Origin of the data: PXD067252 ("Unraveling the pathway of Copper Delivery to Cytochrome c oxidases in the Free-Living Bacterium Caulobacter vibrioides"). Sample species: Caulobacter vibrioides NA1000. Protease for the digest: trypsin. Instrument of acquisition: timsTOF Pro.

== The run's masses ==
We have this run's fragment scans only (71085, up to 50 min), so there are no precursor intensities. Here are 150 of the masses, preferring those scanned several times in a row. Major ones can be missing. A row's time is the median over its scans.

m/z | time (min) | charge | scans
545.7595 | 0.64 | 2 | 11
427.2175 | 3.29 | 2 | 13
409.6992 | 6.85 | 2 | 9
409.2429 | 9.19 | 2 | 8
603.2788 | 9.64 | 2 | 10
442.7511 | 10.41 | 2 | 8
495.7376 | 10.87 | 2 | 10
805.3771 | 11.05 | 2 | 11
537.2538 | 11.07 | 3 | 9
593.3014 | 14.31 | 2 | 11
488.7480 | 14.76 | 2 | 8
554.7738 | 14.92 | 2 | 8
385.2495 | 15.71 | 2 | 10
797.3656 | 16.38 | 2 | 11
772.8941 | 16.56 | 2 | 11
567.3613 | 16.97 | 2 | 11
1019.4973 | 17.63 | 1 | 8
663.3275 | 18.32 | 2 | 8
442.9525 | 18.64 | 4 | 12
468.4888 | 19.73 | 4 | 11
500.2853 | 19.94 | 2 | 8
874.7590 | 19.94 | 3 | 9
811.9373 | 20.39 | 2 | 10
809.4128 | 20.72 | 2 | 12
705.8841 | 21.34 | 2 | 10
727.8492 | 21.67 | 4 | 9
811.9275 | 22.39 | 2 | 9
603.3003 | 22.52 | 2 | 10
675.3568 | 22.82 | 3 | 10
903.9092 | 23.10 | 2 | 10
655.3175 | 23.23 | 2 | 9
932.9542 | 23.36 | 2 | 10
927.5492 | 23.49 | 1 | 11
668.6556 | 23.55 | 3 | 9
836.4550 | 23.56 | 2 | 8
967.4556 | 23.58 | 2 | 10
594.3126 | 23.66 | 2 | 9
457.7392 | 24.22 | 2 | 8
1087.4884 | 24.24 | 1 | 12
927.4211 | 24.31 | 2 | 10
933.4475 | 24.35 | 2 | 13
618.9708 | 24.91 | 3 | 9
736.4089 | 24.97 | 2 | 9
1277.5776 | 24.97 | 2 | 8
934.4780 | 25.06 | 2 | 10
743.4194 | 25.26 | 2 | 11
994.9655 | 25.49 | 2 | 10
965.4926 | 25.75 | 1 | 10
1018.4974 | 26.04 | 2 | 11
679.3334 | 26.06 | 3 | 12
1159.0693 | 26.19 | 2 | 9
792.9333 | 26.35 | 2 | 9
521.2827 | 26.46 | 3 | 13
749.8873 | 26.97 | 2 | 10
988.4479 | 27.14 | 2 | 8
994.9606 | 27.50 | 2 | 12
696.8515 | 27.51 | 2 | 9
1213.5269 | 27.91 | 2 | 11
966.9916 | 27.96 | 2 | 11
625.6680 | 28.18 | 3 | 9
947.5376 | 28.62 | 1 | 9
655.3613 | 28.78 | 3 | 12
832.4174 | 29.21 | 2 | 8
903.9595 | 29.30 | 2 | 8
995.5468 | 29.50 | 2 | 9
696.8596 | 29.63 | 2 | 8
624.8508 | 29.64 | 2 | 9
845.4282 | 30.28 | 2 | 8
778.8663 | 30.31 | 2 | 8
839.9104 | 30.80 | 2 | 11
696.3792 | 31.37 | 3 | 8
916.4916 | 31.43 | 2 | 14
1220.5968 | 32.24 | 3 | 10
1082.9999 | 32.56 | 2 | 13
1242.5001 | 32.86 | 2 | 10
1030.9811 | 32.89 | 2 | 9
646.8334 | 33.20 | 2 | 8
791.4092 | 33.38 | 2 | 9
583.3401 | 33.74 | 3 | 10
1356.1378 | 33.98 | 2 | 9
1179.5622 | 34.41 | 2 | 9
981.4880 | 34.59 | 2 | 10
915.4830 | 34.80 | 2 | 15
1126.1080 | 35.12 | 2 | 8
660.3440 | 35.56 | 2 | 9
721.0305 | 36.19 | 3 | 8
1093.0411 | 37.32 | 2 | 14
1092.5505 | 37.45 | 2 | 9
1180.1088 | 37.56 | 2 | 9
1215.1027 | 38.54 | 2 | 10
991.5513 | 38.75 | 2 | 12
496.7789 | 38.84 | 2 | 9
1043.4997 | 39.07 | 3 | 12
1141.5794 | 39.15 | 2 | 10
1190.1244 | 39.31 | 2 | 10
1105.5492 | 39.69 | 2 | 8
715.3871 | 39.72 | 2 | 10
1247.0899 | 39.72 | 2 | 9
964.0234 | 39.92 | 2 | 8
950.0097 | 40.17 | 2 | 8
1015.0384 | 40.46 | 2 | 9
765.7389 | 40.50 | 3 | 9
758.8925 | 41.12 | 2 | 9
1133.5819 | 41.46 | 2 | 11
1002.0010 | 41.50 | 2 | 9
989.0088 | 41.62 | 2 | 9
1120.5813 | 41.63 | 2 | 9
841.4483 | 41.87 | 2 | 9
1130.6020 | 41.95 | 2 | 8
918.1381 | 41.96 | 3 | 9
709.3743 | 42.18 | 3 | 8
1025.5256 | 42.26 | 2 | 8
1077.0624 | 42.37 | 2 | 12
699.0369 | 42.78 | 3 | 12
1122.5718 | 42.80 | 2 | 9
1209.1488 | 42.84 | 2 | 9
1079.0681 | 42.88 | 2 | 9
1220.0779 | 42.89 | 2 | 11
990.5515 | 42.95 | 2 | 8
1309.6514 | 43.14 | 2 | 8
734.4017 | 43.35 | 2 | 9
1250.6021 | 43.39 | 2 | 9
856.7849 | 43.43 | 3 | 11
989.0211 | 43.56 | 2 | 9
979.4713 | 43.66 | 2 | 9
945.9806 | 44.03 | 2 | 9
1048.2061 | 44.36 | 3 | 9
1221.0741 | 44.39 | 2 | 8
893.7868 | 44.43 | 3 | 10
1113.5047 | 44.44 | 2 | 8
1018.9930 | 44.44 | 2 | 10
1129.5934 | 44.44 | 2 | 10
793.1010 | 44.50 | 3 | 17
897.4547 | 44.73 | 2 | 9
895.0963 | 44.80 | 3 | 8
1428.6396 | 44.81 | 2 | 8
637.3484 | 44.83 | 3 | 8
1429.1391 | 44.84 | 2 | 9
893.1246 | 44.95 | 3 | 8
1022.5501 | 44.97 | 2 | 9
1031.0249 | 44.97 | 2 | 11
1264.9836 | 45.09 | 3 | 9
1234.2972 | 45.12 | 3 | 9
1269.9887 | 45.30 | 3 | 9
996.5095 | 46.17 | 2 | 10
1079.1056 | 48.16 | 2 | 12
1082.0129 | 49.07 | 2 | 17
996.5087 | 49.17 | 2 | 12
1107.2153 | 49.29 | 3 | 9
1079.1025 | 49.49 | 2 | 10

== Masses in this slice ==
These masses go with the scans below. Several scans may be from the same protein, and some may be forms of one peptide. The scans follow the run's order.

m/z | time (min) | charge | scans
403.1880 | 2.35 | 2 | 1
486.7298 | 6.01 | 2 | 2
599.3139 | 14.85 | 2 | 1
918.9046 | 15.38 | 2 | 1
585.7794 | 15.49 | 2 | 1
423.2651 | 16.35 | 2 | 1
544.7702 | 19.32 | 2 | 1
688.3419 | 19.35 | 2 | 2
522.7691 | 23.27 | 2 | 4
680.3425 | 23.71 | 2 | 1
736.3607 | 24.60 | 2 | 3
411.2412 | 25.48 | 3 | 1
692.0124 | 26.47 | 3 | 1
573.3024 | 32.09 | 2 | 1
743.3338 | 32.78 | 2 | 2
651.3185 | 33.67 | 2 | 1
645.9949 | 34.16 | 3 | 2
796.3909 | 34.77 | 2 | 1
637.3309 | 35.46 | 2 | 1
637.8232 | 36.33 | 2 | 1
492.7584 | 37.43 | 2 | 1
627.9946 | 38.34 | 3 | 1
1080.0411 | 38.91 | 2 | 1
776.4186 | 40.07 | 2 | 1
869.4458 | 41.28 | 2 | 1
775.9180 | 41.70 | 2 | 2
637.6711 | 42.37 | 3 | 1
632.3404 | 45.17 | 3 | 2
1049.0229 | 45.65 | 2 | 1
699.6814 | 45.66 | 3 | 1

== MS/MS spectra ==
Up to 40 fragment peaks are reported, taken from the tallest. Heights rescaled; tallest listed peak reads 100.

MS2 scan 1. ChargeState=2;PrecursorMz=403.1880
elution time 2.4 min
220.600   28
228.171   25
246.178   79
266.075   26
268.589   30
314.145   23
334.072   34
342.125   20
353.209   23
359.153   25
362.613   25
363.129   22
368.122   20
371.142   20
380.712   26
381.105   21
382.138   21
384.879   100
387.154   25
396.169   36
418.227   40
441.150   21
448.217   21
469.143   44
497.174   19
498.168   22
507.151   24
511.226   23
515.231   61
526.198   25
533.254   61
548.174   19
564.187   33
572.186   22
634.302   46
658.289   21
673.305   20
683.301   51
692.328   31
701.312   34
Peptide call: none found

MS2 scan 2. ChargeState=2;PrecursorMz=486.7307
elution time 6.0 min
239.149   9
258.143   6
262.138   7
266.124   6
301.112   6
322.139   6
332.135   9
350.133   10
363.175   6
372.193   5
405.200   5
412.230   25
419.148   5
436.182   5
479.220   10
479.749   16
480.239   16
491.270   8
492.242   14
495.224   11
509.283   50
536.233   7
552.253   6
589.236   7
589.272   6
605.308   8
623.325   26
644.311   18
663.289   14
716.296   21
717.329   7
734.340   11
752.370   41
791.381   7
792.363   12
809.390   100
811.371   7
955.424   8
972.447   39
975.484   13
Peptide call: YGENPHQK
Posterior probability: 0.99
Peak identities:
| m/z | ion |
|---|---|
| 412.230 | y3 |
| 509.283 | y4 |
| 623.325 | y5 |
| 752.370 | y6 |
| 809.390 | y7 |
| 405.200 | y7^2 |
| 350.133 | b3 |
| 258.143 | y2-NH3 |
| 491.270 | y4-H2O |
| 791.381 | y7-H2O |
| 792.363 | y7-NH3 |
| 322.139 | a3 |
| 972.447 | p |
| 266.124 | HQ internal |
| 301.112 | GEN internal |
| 363.175 | PHQ internal |

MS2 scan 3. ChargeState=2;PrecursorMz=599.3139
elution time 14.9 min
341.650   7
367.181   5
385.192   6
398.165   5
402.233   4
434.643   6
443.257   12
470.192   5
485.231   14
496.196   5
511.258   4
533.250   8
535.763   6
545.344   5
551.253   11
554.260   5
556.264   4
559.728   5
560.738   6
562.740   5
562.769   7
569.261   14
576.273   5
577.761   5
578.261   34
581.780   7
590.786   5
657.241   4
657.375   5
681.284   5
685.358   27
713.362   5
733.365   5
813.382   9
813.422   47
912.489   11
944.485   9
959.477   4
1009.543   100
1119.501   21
Peptide call: TSPVQGQGAAGPK
Posterior probability: 0.90
Peak identities:
| m/z | ion |
|---|---|
| 443.257 | y5 |
| 685.358 | y8 |
| 813.422 | y9 |
| 912.489 | y10 |
| 1009.543 | y11 |

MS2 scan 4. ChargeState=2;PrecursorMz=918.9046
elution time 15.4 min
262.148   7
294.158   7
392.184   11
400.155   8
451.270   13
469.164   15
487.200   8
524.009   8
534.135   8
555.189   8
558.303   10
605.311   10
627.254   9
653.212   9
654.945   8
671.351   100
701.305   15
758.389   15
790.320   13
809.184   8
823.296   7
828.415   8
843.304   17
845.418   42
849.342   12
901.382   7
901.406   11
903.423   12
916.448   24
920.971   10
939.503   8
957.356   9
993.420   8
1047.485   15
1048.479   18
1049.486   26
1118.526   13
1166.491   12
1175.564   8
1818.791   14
Peptide call: ANGSSSSAGAMASSP(ox)PAQSR
Posterior probability: 0.80
Alternative assignments: ANGSSSSAGAMASSPP(ox)AQSR (confidence 0.10)
Peak identities, taking the likeliest candidate:
| m/z | ion |
|---|---|
| 262.148 | y2 |
| 558.303 | y5 |
| 671.351 | y6 |
| 758.389 | y7 |
| 845.418 | y8 |
| 916.448 | y9 |
| 1047.485 | y10 |
| 1118.526 | y11 |
| 1175.564 | y12 |
| 790.320 | b10 |
| 1166.491 | b14 |
| 400.155 | b5-NH3 |
| 1048.479 | y10 M+1 |

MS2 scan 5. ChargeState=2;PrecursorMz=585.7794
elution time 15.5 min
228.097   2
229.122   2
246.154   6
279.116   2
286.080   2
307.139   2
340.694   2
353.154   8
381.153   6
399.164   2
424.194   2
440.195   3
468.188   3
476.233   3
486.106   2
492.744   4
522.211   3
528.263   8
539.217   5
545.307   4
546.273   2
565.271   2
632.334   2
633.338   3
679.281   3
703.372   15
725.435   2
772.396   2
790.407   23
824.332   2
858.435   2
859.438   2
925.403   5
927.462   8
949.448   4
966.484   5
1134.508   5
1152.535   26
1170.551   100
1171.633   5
Peptide call: DAGHSASALDAR
Posterior probability: 0.99
Peak identities:
| m/z | ion |
|---|---|
| 246.154 | y2 |
| 545.307 | y5 |
| 632.334 | y6 |
| 703.372 | y7 |
| 790.407 | y8 |
| 927.462 | y9 |
| 492.744 | y10^2 |
| 528.263 | y11^2 |
| 381.153 | b4 |
| 468.188 | b5 |
| 539.217 | b6 |
| 925.403 | b10 |
| 772.396 | y8-H2O |
| 966.484 | y10-H2O |
| 679.281 | b8-H2O |
| 353.154 | a4 |
| 1170.551 | p |

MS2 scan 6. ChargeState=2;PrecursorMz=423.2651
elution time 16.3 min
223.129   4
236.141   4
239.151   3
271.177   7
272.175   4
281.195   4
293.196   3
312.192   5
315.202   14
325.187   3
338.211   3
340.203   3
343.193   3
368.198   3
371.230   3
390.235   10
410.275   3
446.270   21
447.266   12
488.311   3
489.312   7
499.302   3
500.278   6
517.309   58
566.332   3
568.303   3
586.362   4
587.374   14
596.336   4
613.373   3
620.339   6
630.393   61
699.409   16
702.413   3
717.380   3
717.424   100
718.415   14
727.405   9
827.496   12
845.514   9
Peptide call: KSIAGTLR
Posterior probability: 0.99
Peak identities:
| m/z | ion |
|---|---|
| 446.270 | y4 |
| 517.309 | y5 |
| 630.393 | y6 |
| 717.424 | y7 |
| 271.177 | y2-NH3 |
| 499.302 | y5-H2O |
| 500.278 | y5-NH3 |
| 613.373 | y6-NH3 |
| 699.409 | y7-H2O |
| 312.192 | b3-NH3 |

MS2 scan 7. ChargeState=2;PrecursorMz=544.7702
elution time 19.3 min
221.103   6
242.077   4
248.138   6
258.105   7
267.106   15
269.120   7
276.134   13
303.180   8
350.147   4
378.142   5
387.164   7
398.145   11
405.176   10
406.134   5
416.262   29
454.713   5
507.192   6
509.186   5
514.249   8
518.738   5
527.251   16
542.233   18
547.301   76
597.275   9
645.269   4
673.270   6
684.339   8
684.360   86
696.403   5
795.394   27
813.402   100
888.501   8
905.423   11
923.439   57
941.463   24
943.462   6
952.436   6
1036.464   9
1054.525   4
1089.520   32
Peptide call: FQEHMIQR
Posterior probability: 0.99
Peak identities:
| m/z | ion |
|---|---|
| 303.180 | y2 |
| 416.262 | y3 |
| 547.301 | y4 |
| 684.360 | y5 |
| 813.402 | y6 |
| 941.463 | y7 |
| 276.134 | b2 |
| 405.176 | b3 |
| 542.233 | b4 |
| 673.270 | b5 |
| 795.394 | y6-H2O |
| 387.164 | b3-H2O |
| 248.138 | a2 |
| 267.106 | EH internal |

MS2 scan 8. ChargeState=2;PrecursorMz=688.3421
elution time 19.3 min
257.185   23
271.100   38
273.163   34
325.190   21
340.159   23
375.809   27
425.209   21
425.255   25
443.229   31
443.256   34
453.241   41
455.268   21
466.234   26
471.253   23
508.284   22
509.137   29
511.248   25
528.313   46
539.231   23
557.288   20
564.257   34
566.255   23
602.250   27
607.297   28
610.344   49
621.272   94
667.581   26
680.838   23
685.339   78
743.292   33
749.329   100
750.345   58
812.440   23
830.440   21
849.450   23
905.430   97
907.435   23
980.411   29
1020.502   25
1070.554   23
Peptide call: AGQTLGVGAGQM(ox)NR
Posterior probability: 0.90
Peak identities:
| m/z | ion |
|---|---|
| 564.257 | y4 |
| 621.272 | y5 |
| 749.329 | y7 |
| 905.430 | y9 |
| 471.253 | b5 |
| 812.440 | b10 |
| 685.339 | y7-CH4SO |
| 340.159 | b4-H2O |
| 453.241 | b5-H2O |
| 511.248 | b6-NH3 |

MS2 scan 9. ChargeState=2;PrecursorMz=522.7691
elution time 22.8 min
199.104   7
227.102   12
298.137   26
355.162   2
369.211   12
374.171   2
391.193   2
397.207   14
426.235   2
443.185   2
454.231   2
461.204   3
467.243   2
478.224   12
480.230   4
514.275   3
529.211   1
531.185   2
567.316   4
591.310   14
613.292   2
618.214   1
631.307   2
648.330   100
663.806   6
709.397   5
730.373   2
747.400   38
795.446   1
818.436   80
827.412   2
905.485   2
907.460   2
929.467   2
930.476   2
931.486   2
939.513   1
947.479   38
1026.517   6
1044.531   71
Peptide call: PEAVGLSSER
Posterior probability: 0.99
Peak identities:
| m/z | ion |
|---|---|
| 391.193 | y3 |
| 478.224 | y4 |
| 591.310 | y5 |
| 648.330 | y6 |
| 747.400 | y7 |
| 818.436 | y8 |
| 947.479 | y9 |
| 227.102 | b2 |
| 298.137 | b3 |
| 397.207 | b4 |
| 454.231 | b5 |
| 567.316 | b6 |
| 374.171 | y3-NH3 |
| 461.204 | y4-NH3 |
| 631.307 | y6-NH3 |
| 730.373 | y7-NH3 |
| 929.467 | y9-H2O |
| 199.104 | a2 |
| 369.211 | a4 |
| 426.235 | a5 |
| 1044.531 | p |

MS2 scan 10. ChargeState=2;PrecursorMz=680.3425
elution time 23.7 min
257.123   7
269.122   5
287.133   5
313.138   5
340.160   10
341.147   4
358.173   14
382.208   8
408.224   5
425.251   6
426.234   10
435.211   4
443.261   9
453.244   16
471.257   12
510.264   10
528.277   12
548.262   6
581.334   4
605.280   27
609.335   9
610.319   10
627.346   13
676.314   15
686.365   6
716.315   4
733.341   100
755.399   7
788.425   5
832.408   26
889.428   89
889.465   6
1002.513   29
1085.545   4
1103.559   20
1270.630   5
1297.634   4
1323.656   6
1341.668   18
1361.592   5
Compared with scan 8, this peptide measures about 16.00 Da lighter. Shared peaks include that scan's b5. Moved by the same mass: that scan's y4 to 548.262, y5 to 605.280, y7 to 733.341, y9 to 889.428.
Peptide call: AGQTLGVGAGQMNR
Posterior probability: 0.99
Peak identities:
| m/z | ion |
|---|---|
| 548.262 | y4 |
| 605.280 | y5 |
| 676.314 | y6 |
| 733.341 | y7 |
| 832.408 | y8 |
| 889.428 | y9 |
| 1002.513 | y10 |
| 1103.559 | y11 |
| 257.123 | b3 |
| 358.173 | b4 |
| 471.257 | b5 |
| 528.277 | b6 |
| 627.346 | b7 |
| 755.399 | b9 |
| 716.315 | y7-NH3 |
| 1085.545 | y11-H2O |
| 1270.630 | y13-H2O |
| 340.160 | b4-H2O |
| 341.147 | b4-NH3 |
| 453.244 | b5-H2O |
| 510.264 | b6-H2O |
| 609.335 | b7-H2O |
| 610.319 | b7-NH3 |
| 443.261 | a5 |
| 269.122 | GQT-H2O internal |
| 287.133 | GQT internal |

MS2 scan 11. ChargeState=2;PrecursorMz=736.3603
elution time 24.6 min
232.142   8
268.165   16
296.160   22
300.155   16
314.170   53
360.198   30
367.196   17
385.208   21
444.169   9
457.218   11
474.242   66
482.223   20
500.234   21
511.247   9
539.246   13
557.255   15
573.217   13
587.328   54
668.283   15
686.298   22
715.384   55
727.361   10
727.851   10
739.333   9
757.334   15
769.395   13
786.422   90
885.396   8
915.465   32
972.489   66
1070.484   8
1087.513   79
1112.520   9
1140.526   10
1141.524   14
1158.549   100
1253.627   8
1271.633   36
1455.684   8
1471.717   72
Peptide call: EAIADGEAQLNGAGR
Posterior probability: 0.99
Peak identities:
| m/z | ion |
|---|---|
| 232.142 | y2 |
| 360.198 | y4 |
| 474.242 | y5 |
| 587.328 | y6 |
| 715.384 | y7 |
| 786.422 | y8 |
| 915.465 | y9 |
| 972.489 | y10 |
| 1087.513 | y11 |
| 1158.549 | y12 |
| 1271.633 | y13 |
| 314.170 | b3 |
| 385.208 | b4 |
| 500.234 | b5 |
| 557.255 | b6 |
| 686.298 | b7 |
| 757.334 | b8 |
| 885.396 | b9 |
| 1112.520 | b11 |
| 457.218 | y5-NH3 |
| 769.395 | y8-NH3 |
| 1070.484 | y11-NH3 |
| 1141.524 | y12-NH3 |
| 1253.627 | y13-H2O |
| 296.160 | b3-H2O |
| 367.196 | b4-H2O |
| 482.223 | b5-H2O |
| 539.246 | b6-H2O |
| 668.283 | b7-H2O |
| 727.361 | p-H2O^2 |
| 727.851 | p-NH3^2 |
| 1471.717 | p |
| 300.155 | IAD internal |

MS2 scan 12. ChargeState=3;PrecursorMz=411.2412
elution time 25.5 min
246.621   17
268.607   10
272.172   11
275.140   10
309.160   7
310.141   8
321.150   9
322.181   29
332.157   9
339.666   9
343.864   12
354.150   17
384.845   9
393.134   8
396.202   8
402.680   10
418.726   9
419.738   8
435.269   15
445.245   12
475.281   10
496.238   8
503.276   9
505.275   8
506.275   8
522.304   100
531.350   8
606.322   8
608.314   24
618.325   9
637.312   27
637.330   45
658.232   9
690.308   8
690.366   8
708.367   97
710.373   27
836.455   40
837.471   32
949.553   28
Peptide call: GKPLKADSLFR
Posterior probability: 0.99
Peak identities:
| m/z | ion |
|---|---|
| 435.269 | y3 |
| 522.304 | y4 |
| 637.330 | y5 |
| 708.367 | y6 |
| 836.455 | y7 |
| 949.553 | y8 |
| 475.281 | y8^2 |
| 505.275 | y4-NH3 |
| 690.366 | y6-H2O |

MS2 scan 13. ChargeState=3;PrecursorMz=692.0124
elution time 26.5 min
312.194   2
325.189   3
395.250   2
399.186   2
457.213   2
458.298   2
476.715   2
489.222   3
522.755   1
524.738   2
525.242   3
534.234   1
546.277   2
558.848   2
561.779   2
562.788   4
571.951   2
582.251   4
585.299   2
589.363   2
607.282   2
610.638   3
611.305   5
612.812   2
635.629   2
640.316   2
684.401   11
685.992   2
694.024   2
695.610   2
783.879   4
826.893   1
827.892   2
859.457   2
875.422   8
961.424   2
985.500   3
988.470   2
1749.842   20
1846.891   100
Peptide call: VGAPPSGSPTTHDADPELAVR
Posterior probability: 0.90
Peak identities:
| m/z | ion |
|---|---|
| 684.401 | y6 |
| 985.500 | y9 |
| 561.779 | y10^2 |
| 826.893 | y16^2 |
| 1749.842 | y17 |
| 875.422 | y17^2 |
| 1846.891 | y18 |
| 325.189 | b4 |

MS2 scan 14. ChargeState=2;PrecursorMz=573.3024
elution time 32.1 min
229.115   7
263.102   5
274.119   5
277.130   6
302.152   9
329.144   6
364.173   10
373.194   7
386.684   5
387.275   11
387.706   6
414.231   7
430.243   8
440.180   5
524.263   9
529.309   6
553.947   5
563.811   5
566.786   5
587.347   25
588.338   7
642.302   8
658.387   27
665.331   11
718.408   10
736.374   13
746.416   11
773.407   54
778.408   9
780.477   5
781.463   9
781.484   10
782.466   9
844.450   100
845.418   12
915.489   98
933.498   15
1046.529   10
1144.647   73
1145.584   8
Peptide call: VMAADAAELVR
Posterior probability: 0.99
Peak identities:
| m/z | ion |
|---|---|
| 387.275 | y3 |
| 587.347 | y5 |
| 658.387 | y6 |
| 773.407 | y7 |
| 844.450 | y8 |
| 915.489 | y9 |
| 1046.529 | y10 |
| 302.152 | b3 |
| 373.194 | b4 |
| 274.119 | MAA internal |
| 329.144 | AADA internal |

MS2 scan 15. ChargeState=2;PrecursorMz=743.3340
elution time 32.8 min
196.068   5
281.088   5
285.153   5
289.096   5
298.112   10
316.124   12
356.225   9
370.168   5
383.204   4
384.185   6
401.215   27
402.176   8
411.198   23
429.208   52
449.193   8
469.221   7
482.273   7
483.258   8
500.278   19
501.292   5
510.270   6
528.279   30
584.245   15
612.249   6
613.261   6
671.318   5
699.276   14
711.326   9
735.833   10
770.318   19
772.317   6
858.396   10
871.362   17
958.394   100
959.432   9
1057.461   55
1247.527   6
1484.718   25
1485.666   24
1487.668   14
Peptide call: SGGGGLVSTADDYMR
Posterior probability: 0.99
Peak identities:
| m/z | ion |
|---|---|
| 469.221 | y3 |
| 584.245 | y4 |
| 699.276 | y5 |
| 770.318 | y6 |
| 871.362 | y7 |
| 958.394 | y8 |
| 1057.461 | y9 |
| 671.318 | y13^2 |
| 316.124 | b5 |
| 429.208 | b6 |
| 528.279 | b7 |
| 298.112 | b5-H2O |
| 411.198 | b6-H2O |
| 510.270 | b7-H2O |
| 401.215 | a6 |
| 1485.666 | p |
| 285.153 | GGGL internal |

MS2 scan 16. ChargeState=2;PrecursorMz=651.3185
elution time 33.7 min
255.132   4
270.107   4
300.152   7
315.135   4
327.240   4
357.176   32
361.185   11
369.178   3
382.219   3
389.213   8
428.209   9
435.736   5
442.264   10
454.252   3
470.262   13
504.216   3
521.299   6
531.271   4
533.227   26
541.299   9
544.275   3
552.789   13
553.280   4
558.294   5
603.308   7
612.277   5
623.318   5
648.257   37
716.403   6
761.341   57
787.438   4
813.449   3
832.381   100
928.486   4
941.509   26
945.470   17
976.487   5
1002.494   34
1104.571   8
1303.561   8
Peptide call: ADIGIALDGDADR
Posterior probability: 0.99
Peak identities:
| m/z | ion |
|---|---|
| 361.185 | y3 |
| 533.227 | y5 |
| 648.257 | y6 |
| 761.341 | y7 |
| 832.381 | y8 |
| 945.470 | y9 |
| 1002.494 | y10 |
| 558.294 | y11^2 |
| 300.152 | b3 |
| 357.176 | b4 |
| 470.262 | b5 |
| 541.299 | b6 |
| 442.264 | a5 |

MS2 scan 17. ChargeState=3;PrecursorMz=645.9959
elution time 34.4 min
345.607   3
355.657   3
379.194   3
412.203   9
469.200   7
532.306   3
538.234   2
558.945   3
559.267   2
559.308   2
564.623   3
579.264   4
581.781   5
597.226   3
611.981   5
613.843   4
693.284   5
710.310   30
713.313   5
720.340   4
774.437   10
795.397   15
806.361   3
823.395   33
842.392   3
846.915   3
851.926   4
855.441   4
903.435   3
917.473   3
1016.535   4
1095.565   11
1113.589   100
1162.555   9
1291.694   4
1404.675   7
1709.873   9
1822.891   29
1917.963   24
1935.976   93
Peptide call: not identified

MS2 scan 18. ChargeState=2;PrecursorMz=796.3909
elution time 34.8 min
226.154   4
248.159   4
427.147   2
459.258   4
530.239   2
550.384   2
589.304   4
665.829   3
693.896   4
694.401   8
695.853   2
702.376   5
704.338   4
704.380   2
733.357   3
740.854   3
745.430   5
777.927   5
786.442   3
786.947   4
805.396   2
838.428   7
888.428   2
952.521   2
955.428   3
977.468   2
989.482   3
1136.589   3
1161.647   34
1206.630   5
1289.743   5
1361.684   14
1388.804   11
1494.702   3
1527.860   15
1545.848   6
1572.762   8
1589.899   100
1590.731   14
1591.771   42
Peptide call: ETPQFALTNMPQSK
Posterior probability: 0.90
Peak identities:
| m/z | ion |
|---|---|
| 459.258 | y4 |
| 704.338 | y6 |
| 805.396 | y7 |
| 1136.589 | y10 |
| 1361.684 | y12 |

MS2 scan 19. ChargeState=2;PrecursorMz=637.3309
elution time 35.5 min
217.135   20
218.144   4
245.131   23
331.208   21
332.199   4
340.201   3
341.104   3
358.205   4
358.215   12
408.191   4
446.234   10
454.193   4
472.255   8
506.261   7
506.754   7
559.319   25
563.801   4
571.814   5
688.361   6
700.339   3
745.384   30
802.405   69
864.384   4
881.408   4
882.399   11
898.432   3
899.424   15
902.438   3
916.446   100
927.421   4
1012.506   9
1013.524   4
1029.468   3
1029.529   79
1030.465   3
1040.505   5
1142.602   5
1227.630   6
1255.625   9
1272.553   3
Peptide call: MLLNGGELDGVR
Posterior probability: 0.99
Peak identities:
| m/z | ion |
|---|---|
| 331.208 | y3 |
| 446.234 | y4 |
| 559.319 | y5 |
| 688.361 | y6 |
| 745.384 | y7 |
| 802.405 | y8 |
| 916.446 | y9 |
| 1029.529 | y10 |
| 571.814 | y11^2 |
| 245.131 | b2 |
| 358.215 | b3 |
| 472.255 | b4 |
| 898.432 | y9-H2O |
| 899.424 | y9-NH3 |
| 1012.506 | y10-NH3 |
| 506.261 | y10-H2O^2 |
| 506.754 | y10-NH3^2 |
| 340.201 | b3-H2O |
| 217.135 | a2 |

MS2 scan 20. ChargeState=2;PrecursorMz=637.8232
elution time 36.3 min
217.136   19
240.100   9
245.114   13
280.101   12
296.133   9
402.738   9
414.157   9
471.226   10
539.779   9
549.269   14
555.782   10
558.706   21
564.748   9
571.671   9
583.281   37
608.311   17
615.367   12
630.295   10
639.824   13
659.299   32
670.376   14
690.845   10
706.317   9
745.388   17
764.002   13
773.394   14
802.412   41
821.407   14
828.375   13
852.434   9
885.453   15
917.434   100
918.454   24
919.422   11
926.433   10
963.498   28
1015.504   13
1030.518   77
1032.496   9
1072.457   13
Against scan 19, this peptide measures about 0.98 Da heavier. Shared peaks include that scan's y7 and y8. Moved by the same mass: scan 19's y9 to 917.434, y10 to 1030.518.
Peptide call: MLLN(deam)GGELDGVR
Posterior probability: 0.85
Peak identities:
| m/z | ion |
|---|---|
| 745.388 | y7 |
| 802.412 | y8 |
| 917.434 | y9 |
| 1030.518 | y10 |
| 926.433 | b9-H2O |
| 217.136 | a2 |

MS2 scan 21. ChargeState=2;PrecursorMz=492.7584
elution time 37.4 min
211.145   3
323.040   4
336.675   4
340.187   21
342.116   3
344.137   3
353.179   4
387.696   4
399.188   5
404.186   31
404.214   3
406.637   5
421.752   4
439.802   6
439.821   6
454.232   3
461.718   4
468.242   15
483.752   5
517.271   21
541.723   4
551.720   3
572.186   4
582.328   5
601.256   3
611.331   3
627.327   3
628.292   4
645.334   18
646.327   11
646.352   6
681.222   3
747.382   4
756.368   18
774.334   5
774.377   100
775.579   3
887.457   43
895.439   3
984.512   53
Peptide call: PIEQLGGDR
Posterior probability: 0.99
Peak identities:
| m/z | ion |
|---|---|
| 404.186 | y4 |
| 517.271 | y5 |
| 645.334 | y6 |
| 774.377 | y7 |
| 387.696 | y7^2 |
| 887.457 | y8 |
| 211.145 | b2 |
| 340.187 | b3 |
| 468.242 | b4 |
| 627.327 | y6-H2O |
| 756.368 | y7-H2O |
| 483.752 | p-H2O^2 |
| 984.512 | p |

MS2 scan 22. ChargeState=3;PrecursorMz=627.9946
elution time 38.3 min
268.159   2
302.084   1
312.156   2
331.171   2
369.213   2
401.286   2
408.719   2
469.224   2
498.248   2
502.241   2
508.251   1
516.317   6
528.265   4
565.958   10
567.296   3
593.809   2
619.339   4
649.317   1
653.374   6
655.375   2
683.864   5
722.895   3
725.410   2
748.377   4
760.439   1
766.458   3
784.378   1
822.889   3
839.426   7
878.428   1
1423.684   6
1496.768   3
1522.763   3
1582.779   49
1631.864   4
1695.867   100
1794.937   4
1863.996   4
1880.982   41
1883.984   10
Peptide call: SVLSEEEREVAHDILR
Posterior probability: 0.99
Peak identities:
| m/z | ion |
|---|---|
| 401.286 | y3 |
| 516.317 | y4 |
| 653.374 | y5 |
| 619.339 | y10^2 |
| 683.864 | y11^2 |
| 748.377 | y12^2 |
| 1582.779 | y13 |
| 528.265 | y13^3 |
| 1695.867 | y14 |
| 565.958 | y14^3 |
| 1794.937 | y15 |
| 839.426 | y14-H2O^2 |
| 369.213 | b4-H2O |
| 498.248 | b5-H2O |

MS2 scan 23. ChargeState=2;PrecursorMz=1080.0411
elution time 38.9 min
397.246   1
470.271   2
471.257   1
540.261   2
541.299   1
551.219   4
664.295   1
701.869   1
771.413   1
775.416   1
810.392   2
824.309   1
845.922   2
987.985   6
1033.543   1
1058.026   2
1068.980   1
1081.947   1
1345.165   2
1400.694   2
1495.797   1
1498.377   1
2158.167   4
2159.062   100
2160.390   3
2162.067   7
Peptide call: ADIGIALDGDADRLVIC(cam)DEK
Posterior probability: 0.60
Peak identities:
| m/z | ion |
|---|---|
| 551.219 | y4 |
| 664.295 | y5 |
| 541.299 | b6 |
| 1495.797 | b15 |
| 2159.062 | p |

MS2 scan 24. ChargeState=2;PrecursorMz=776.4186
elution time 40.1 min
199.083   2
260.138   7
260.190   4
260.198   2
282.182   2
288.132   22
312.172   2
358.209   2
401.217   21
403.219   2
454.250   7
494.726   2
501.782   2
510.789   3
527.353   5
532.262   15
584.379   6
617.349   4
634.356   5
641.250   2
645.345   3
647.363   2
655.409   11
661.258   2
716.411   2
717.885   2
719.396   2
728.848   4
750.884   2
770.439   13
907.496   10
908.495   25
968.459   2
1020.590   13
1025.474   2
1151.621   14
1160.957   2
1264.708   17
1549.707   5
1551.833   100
Peptide call: TWLMIHDAGPLGLK
Posterior probability: 0.99
Peak identities:
| m/z | ion |
|---|---|
| 260.198 | y2 |
| 527.353 | y5 |
| 584.379 | y6 |
| 655.409 | y7 |
| 770.439 | y8 |
| 907.496 | y9 |
| 454.250 | y9^2 |
| 1020.590 | y10 |
| 510.789 | y10^2 |
| 1151.621 | y11 |
| 1264.708 | y12 |
| 288.132 | b2 |
| 401.217 | b3 |
| 532.262 | b4 |
| 645.345 | b5 |
| 968.459 | b8 |
| 1025.474 | b9 |
| 501.782 | y10-H2O^2 |
| 260.138 | a2 |
| 617.349 | a5 |
| 1551.833 | p |

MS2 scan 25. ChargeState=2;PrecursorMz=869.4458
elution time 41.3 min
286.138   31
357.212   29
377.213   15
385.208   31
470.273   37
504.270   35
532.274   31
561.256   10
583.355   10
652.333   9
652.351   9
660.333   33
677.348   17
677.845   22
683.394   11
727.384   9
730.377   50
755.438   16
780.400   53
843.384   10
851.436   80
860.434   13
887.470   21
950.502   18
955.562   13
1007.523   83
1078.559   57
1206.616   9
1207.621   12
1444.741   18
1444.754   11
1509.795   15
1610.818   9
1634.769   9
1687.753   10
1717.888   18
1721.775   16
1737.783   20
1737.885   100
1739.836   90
Peptide call: DIGVFQAGVAGAFQTTR
Posterior probability: 0.50
Alternative assignments: DLGVFQAGVAGAFQTTR (confidence 0.50)
Peak identities, taking the likeliest candidate:
| m/z | ion |
|---|---|
| 377.213 | y3 |
| 652.333 | y5 |
| 780.400 | y7 |
| 851.436 | y8 |
| 950.502 | y9 |
| 1007.523 | y10 |
| 504.270 | y10^2 |
| 1078.559 | y11 |
| 1206.616 | y12 |
| 677.348 | y13^2 |
| 1509.795 | y15 |
| 286.138 | b3 |
| 385.208 | b4 |
| 532.274 | b5 |
| 660.333 | b6 |
| 887.470 | b9 |
| 357.212 | a4 |
| 860.434 | p-H2O^2 |
| 1737.885 | p |
| 677.845 | y13^2 M+1 |
| 1207.621 | y12 M+1 |
Likely co-fragmented peptide: MYGGPMFTVATLPPTR [z=2] - y4 470.273, y5 583.355, y7 755.438, y14 1444.754

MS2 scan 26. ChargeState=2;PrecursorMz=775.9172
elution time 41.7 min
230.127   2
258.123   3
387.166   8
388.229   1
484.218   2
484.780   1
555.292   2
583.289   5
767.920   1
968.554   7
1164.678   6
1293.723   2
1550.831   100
Peptide call: no reliable match

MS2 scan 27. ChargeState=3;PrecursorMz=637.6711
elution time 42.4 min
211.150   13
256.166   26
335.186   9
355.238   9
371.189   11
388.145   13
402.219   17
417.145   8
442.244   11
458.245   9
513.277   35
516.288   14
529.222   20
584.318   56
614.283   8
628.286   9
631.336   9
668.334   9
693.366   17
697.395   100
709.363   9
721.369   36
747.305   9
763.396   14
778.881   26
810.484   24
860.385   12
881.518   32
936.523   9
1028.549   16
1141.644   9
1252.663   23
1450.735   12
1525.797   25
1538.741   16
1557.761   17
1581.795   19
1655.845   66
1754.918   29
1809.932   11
Peptide call: GVVVDGDQIM(ox)AIIAAASHK
Posterior probability: 0.99
Peak identities:
| m/z | ion |
|---|---|
| 442.244 | y4 |
| 513.277 | y5 |
| 584.318 | y6 |
| 697.395 | y7 |
| 810.484 | y8 |
| 881.518 | y9 |
| 1028.549 | y10 |
| 1141.644 | y11 |
| 721.369 | y14^2 |
| 778.881 | y15^2 |
| 1655.845 | y16 |
| 1754.918 | y17 |
| 256.166 | b3 |
| 355.238 | b4 |
| 1252.663 | y12-NH3 |
| 1538.741 | y15-H2O |

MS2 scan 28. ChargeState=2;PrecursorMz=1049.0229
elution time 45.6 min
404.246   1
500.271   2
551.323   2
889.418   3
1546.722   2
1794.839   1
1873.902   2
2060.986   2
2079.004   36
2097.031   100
Peptide call: QPTEEEVRDMLFAFTVGK
Posterior probability: 0.60
Peak identities:
| m/z | ion |
|---|---|
| 404.246 | y4 |
| 551.323 | y5 |
| 1546.722 | b13 |
| 1794.839 | b15 |
| 889.418 | b15-NH3^2 |
| 2097.031 | p |

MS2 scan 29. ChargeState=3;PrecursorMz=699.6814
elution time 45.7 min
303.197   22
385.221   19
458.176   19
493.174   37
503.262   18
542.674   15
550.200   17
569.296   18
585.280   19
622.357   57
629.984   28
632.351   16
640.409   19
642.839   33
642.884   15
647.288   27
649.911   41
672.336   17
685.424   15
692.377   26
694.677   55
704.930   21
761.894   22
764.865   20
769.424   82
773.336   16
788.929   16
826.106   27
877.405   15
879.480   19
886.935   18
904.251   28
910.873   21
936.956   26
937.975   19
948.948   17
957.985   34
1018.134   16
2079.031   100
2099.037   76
Peptide call: QPTEEEVRDMLFAFTVGK
Posterior probability: 0.90
Peak identities:
| m/z | ion |
|---|---|
| 303.197 | y3 |
| 622.357 | y6 |
| 769.424 | y7 |
| 385.221 | y7^2 |
| 642.839 | y11^2 |
| 692.377 | y12^2 |
| 764.865 | b13-H2O^2 |

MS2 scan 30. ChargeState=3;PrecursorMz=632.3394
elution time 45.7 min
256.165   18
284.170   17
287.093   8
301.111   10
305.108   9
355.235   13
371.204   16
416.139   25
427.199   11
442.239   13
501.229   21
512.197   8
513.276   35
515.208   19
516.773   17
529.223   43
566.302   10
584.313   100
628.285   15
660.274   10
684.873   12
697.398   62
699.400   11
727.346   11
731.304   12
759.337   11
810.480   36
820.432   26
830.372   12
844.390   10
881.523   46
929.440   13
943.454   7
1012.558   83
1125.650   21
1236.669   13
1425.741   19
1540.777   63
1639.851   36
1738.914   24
Compared with scan 27, this peptide measures about 16.00 Da lighter. Shared peaks include scan 27's b3, b4, y4, y5, y6, y7, y8 and y9. Moved by the same mass: scan 27's y10 to 1012.558, y11 to 1125.650, y16 to 1639.851, y17 to 1738.914.
Peptide call: GVVVDGDQIMAIIAAASHK
Posterior probability: 0.99
Peak identities:
| m/z | ion |
|---|---|
| 284.170 | y2 |
| 371.204 | y3 |
| 442.239 | y4 |
| 513.276 | y5 |
| 584.313 | y6 |
| 697.398 | y7 |
| 810.480 | y8 |
| 881.523 | y9 |
| 1012.558 | y10 |
| 1125.650 | y11 |
| 684.873 | y13^2 |
| 1425.741 | y14 |
| 1540.777 | y15 |
| 1639.851 | y16 |
| 820.432 | y16^2 |
| 1738.914 | y17 |
| 256.165 | b3 |
| 355.235 | b4 |
| 566.302 | y6-H2O |
| 1236.669 | y12-NH3 |
| 301.111 | GDQ internal |
| 416.139 | DGDQ internal |

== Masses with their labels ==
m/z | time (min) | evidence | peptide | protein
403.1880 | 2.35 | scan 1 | unlabelled | -
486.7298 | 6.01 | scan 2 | YGENPHQK | purH
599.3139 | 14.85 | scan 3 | TSPVQGQGAAGPK | ABC transporter ATP-binding protein (A0A0H3CAU5)
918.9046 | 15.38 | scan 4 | ANGSSSSAGAMASSP(ox)PAQSR (site uncertain) | ABC transporter ATP-binding protein (A0A0H3CAU5)
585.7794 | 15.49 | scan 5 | DAGHSASALDAR | ABC transporter ATP-binding protein (A0A0H3CAU5)
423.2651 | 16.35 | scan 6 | KSIAGTLR | purH
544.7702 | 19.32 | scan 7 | FQEHMIQR | DUF2336 domain-containing protein (A0A0H3CC06)
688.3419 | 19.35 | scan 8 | AGQTLGVGAGQM(ox)NR | purH
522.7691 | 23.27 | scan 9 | PEAVGLSSER | Beta-lactamase family protein (A0A0H3CB89)
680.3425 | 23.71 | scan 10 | AGQTLGVGAGQMNR | purH
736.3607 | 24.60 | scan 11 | EAIADGEAQLNGAGR | glmM
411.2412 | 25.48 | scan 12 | GKPLKADSLFR | Beta-lactamase family protein (A0A0H3CB89)
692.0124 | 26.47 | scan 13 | VGAPPSGSPTTHDADPELAVR | ABC transporter ATP-binding protein (A0A0H3CAU5)
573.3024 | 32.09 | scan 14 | VMAADAAELVR | DUF2336 domain-containing protein (A0A0H3CC06)
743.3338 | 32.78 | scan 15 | SGGGGLVSTADDYMR | Beta-lactamase family protein (A0A0H3CB89)
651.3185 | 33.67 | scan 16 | ADIGIALDGDADR | glmM
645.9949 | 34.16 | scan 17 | unlabelled | -
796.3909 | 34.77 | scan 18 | ETPQFALTNMPQSK | Haloacid dehalogenase superfamily, subfamily IA (A0A0H3CEW8)
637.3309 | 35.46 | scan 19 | MLLNGGELDGVR | Beta-lactamase family protein (A0A0H3CB89)
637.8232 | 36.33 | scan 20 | MLLN(deam)GGELDGVR | Beta-lactamase family protein (A0A0H3CB89)
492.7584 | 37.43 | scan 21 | PIEQLGGDR | surF1
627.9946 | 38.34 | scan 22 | SVLSEEEREVAHDILR | DUF2336 domain-containing protein (A0A0H3CC06)
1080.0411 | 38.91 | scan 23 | ADIGIALDGDADRLVIC(cam)DEK (uncertain) | glmM, if the peptide is right
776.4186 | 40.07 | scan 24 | TWLMIHDAGPLGLK | DUF2336 domain-containing protein (A0A0H3CC06)
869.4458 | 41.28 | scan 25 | DIGVFQAGVAGAFQTTR (I or L uncertain) | Beta-lactamase family protein (A0A0H3CB89)
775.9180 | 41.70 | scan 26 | unlabelled | -
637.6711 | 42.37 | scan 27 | GVVVDGDQIM(ox)AIIAAASHK | glmM
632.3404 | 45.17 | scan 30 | GVVVDGDQIMAIIAAASHK | glmM
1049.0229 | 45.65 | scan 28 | QPTEEEVRDMLFAFTVGK (uncertain) | purH, if the peptide is right
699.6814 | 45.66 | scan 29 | QPTEEEVRDMLFAFTVGK | purH

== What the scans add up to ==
- Scans 2, 6, 8, 10 and 29: 4 peptides of Bifunctional purine biosynthesis protein PurH (purH, Q9ABY4). These scans cover residues 214-221, 226-233, 408-425 and 437-450 of its 529 residues. Scan 28 may belong here too.
- Scans 3, 4, 5 and 13: 4 peptides of ABC transporter ATP-binding protein (CCNA_01985, A0A0H3CAU5). These scans cover residues 54-66, 71-82, 254-273 and 309-329 of its 589 residues.
- Scans 7, 14, 22 and 24: 4 peptides of DUF2336 domain-containing protein (CCNA_02408, A0A0H3CC06). These scans cover residues 39-65, 287-300 and 338-345 of its 377 residues.
- Scans 9, 12, 15, 19, 20 and 25: 5 peptides of Beta-lactamase family protein (CCNA_03294, A0A0H3CB89). These scans cover residues 4-13, 58-68, 105-121, 267-281 and 285-296 of its 408 residues.
- Scans 11, 16, 27 and 30: 3 peptides of Phosphoglucosamine mutase (glmM, B8GXK7). These scans cover residues 238-250, 258-276 and 396-410 of its 448 residues. Scan 23 may belong here too.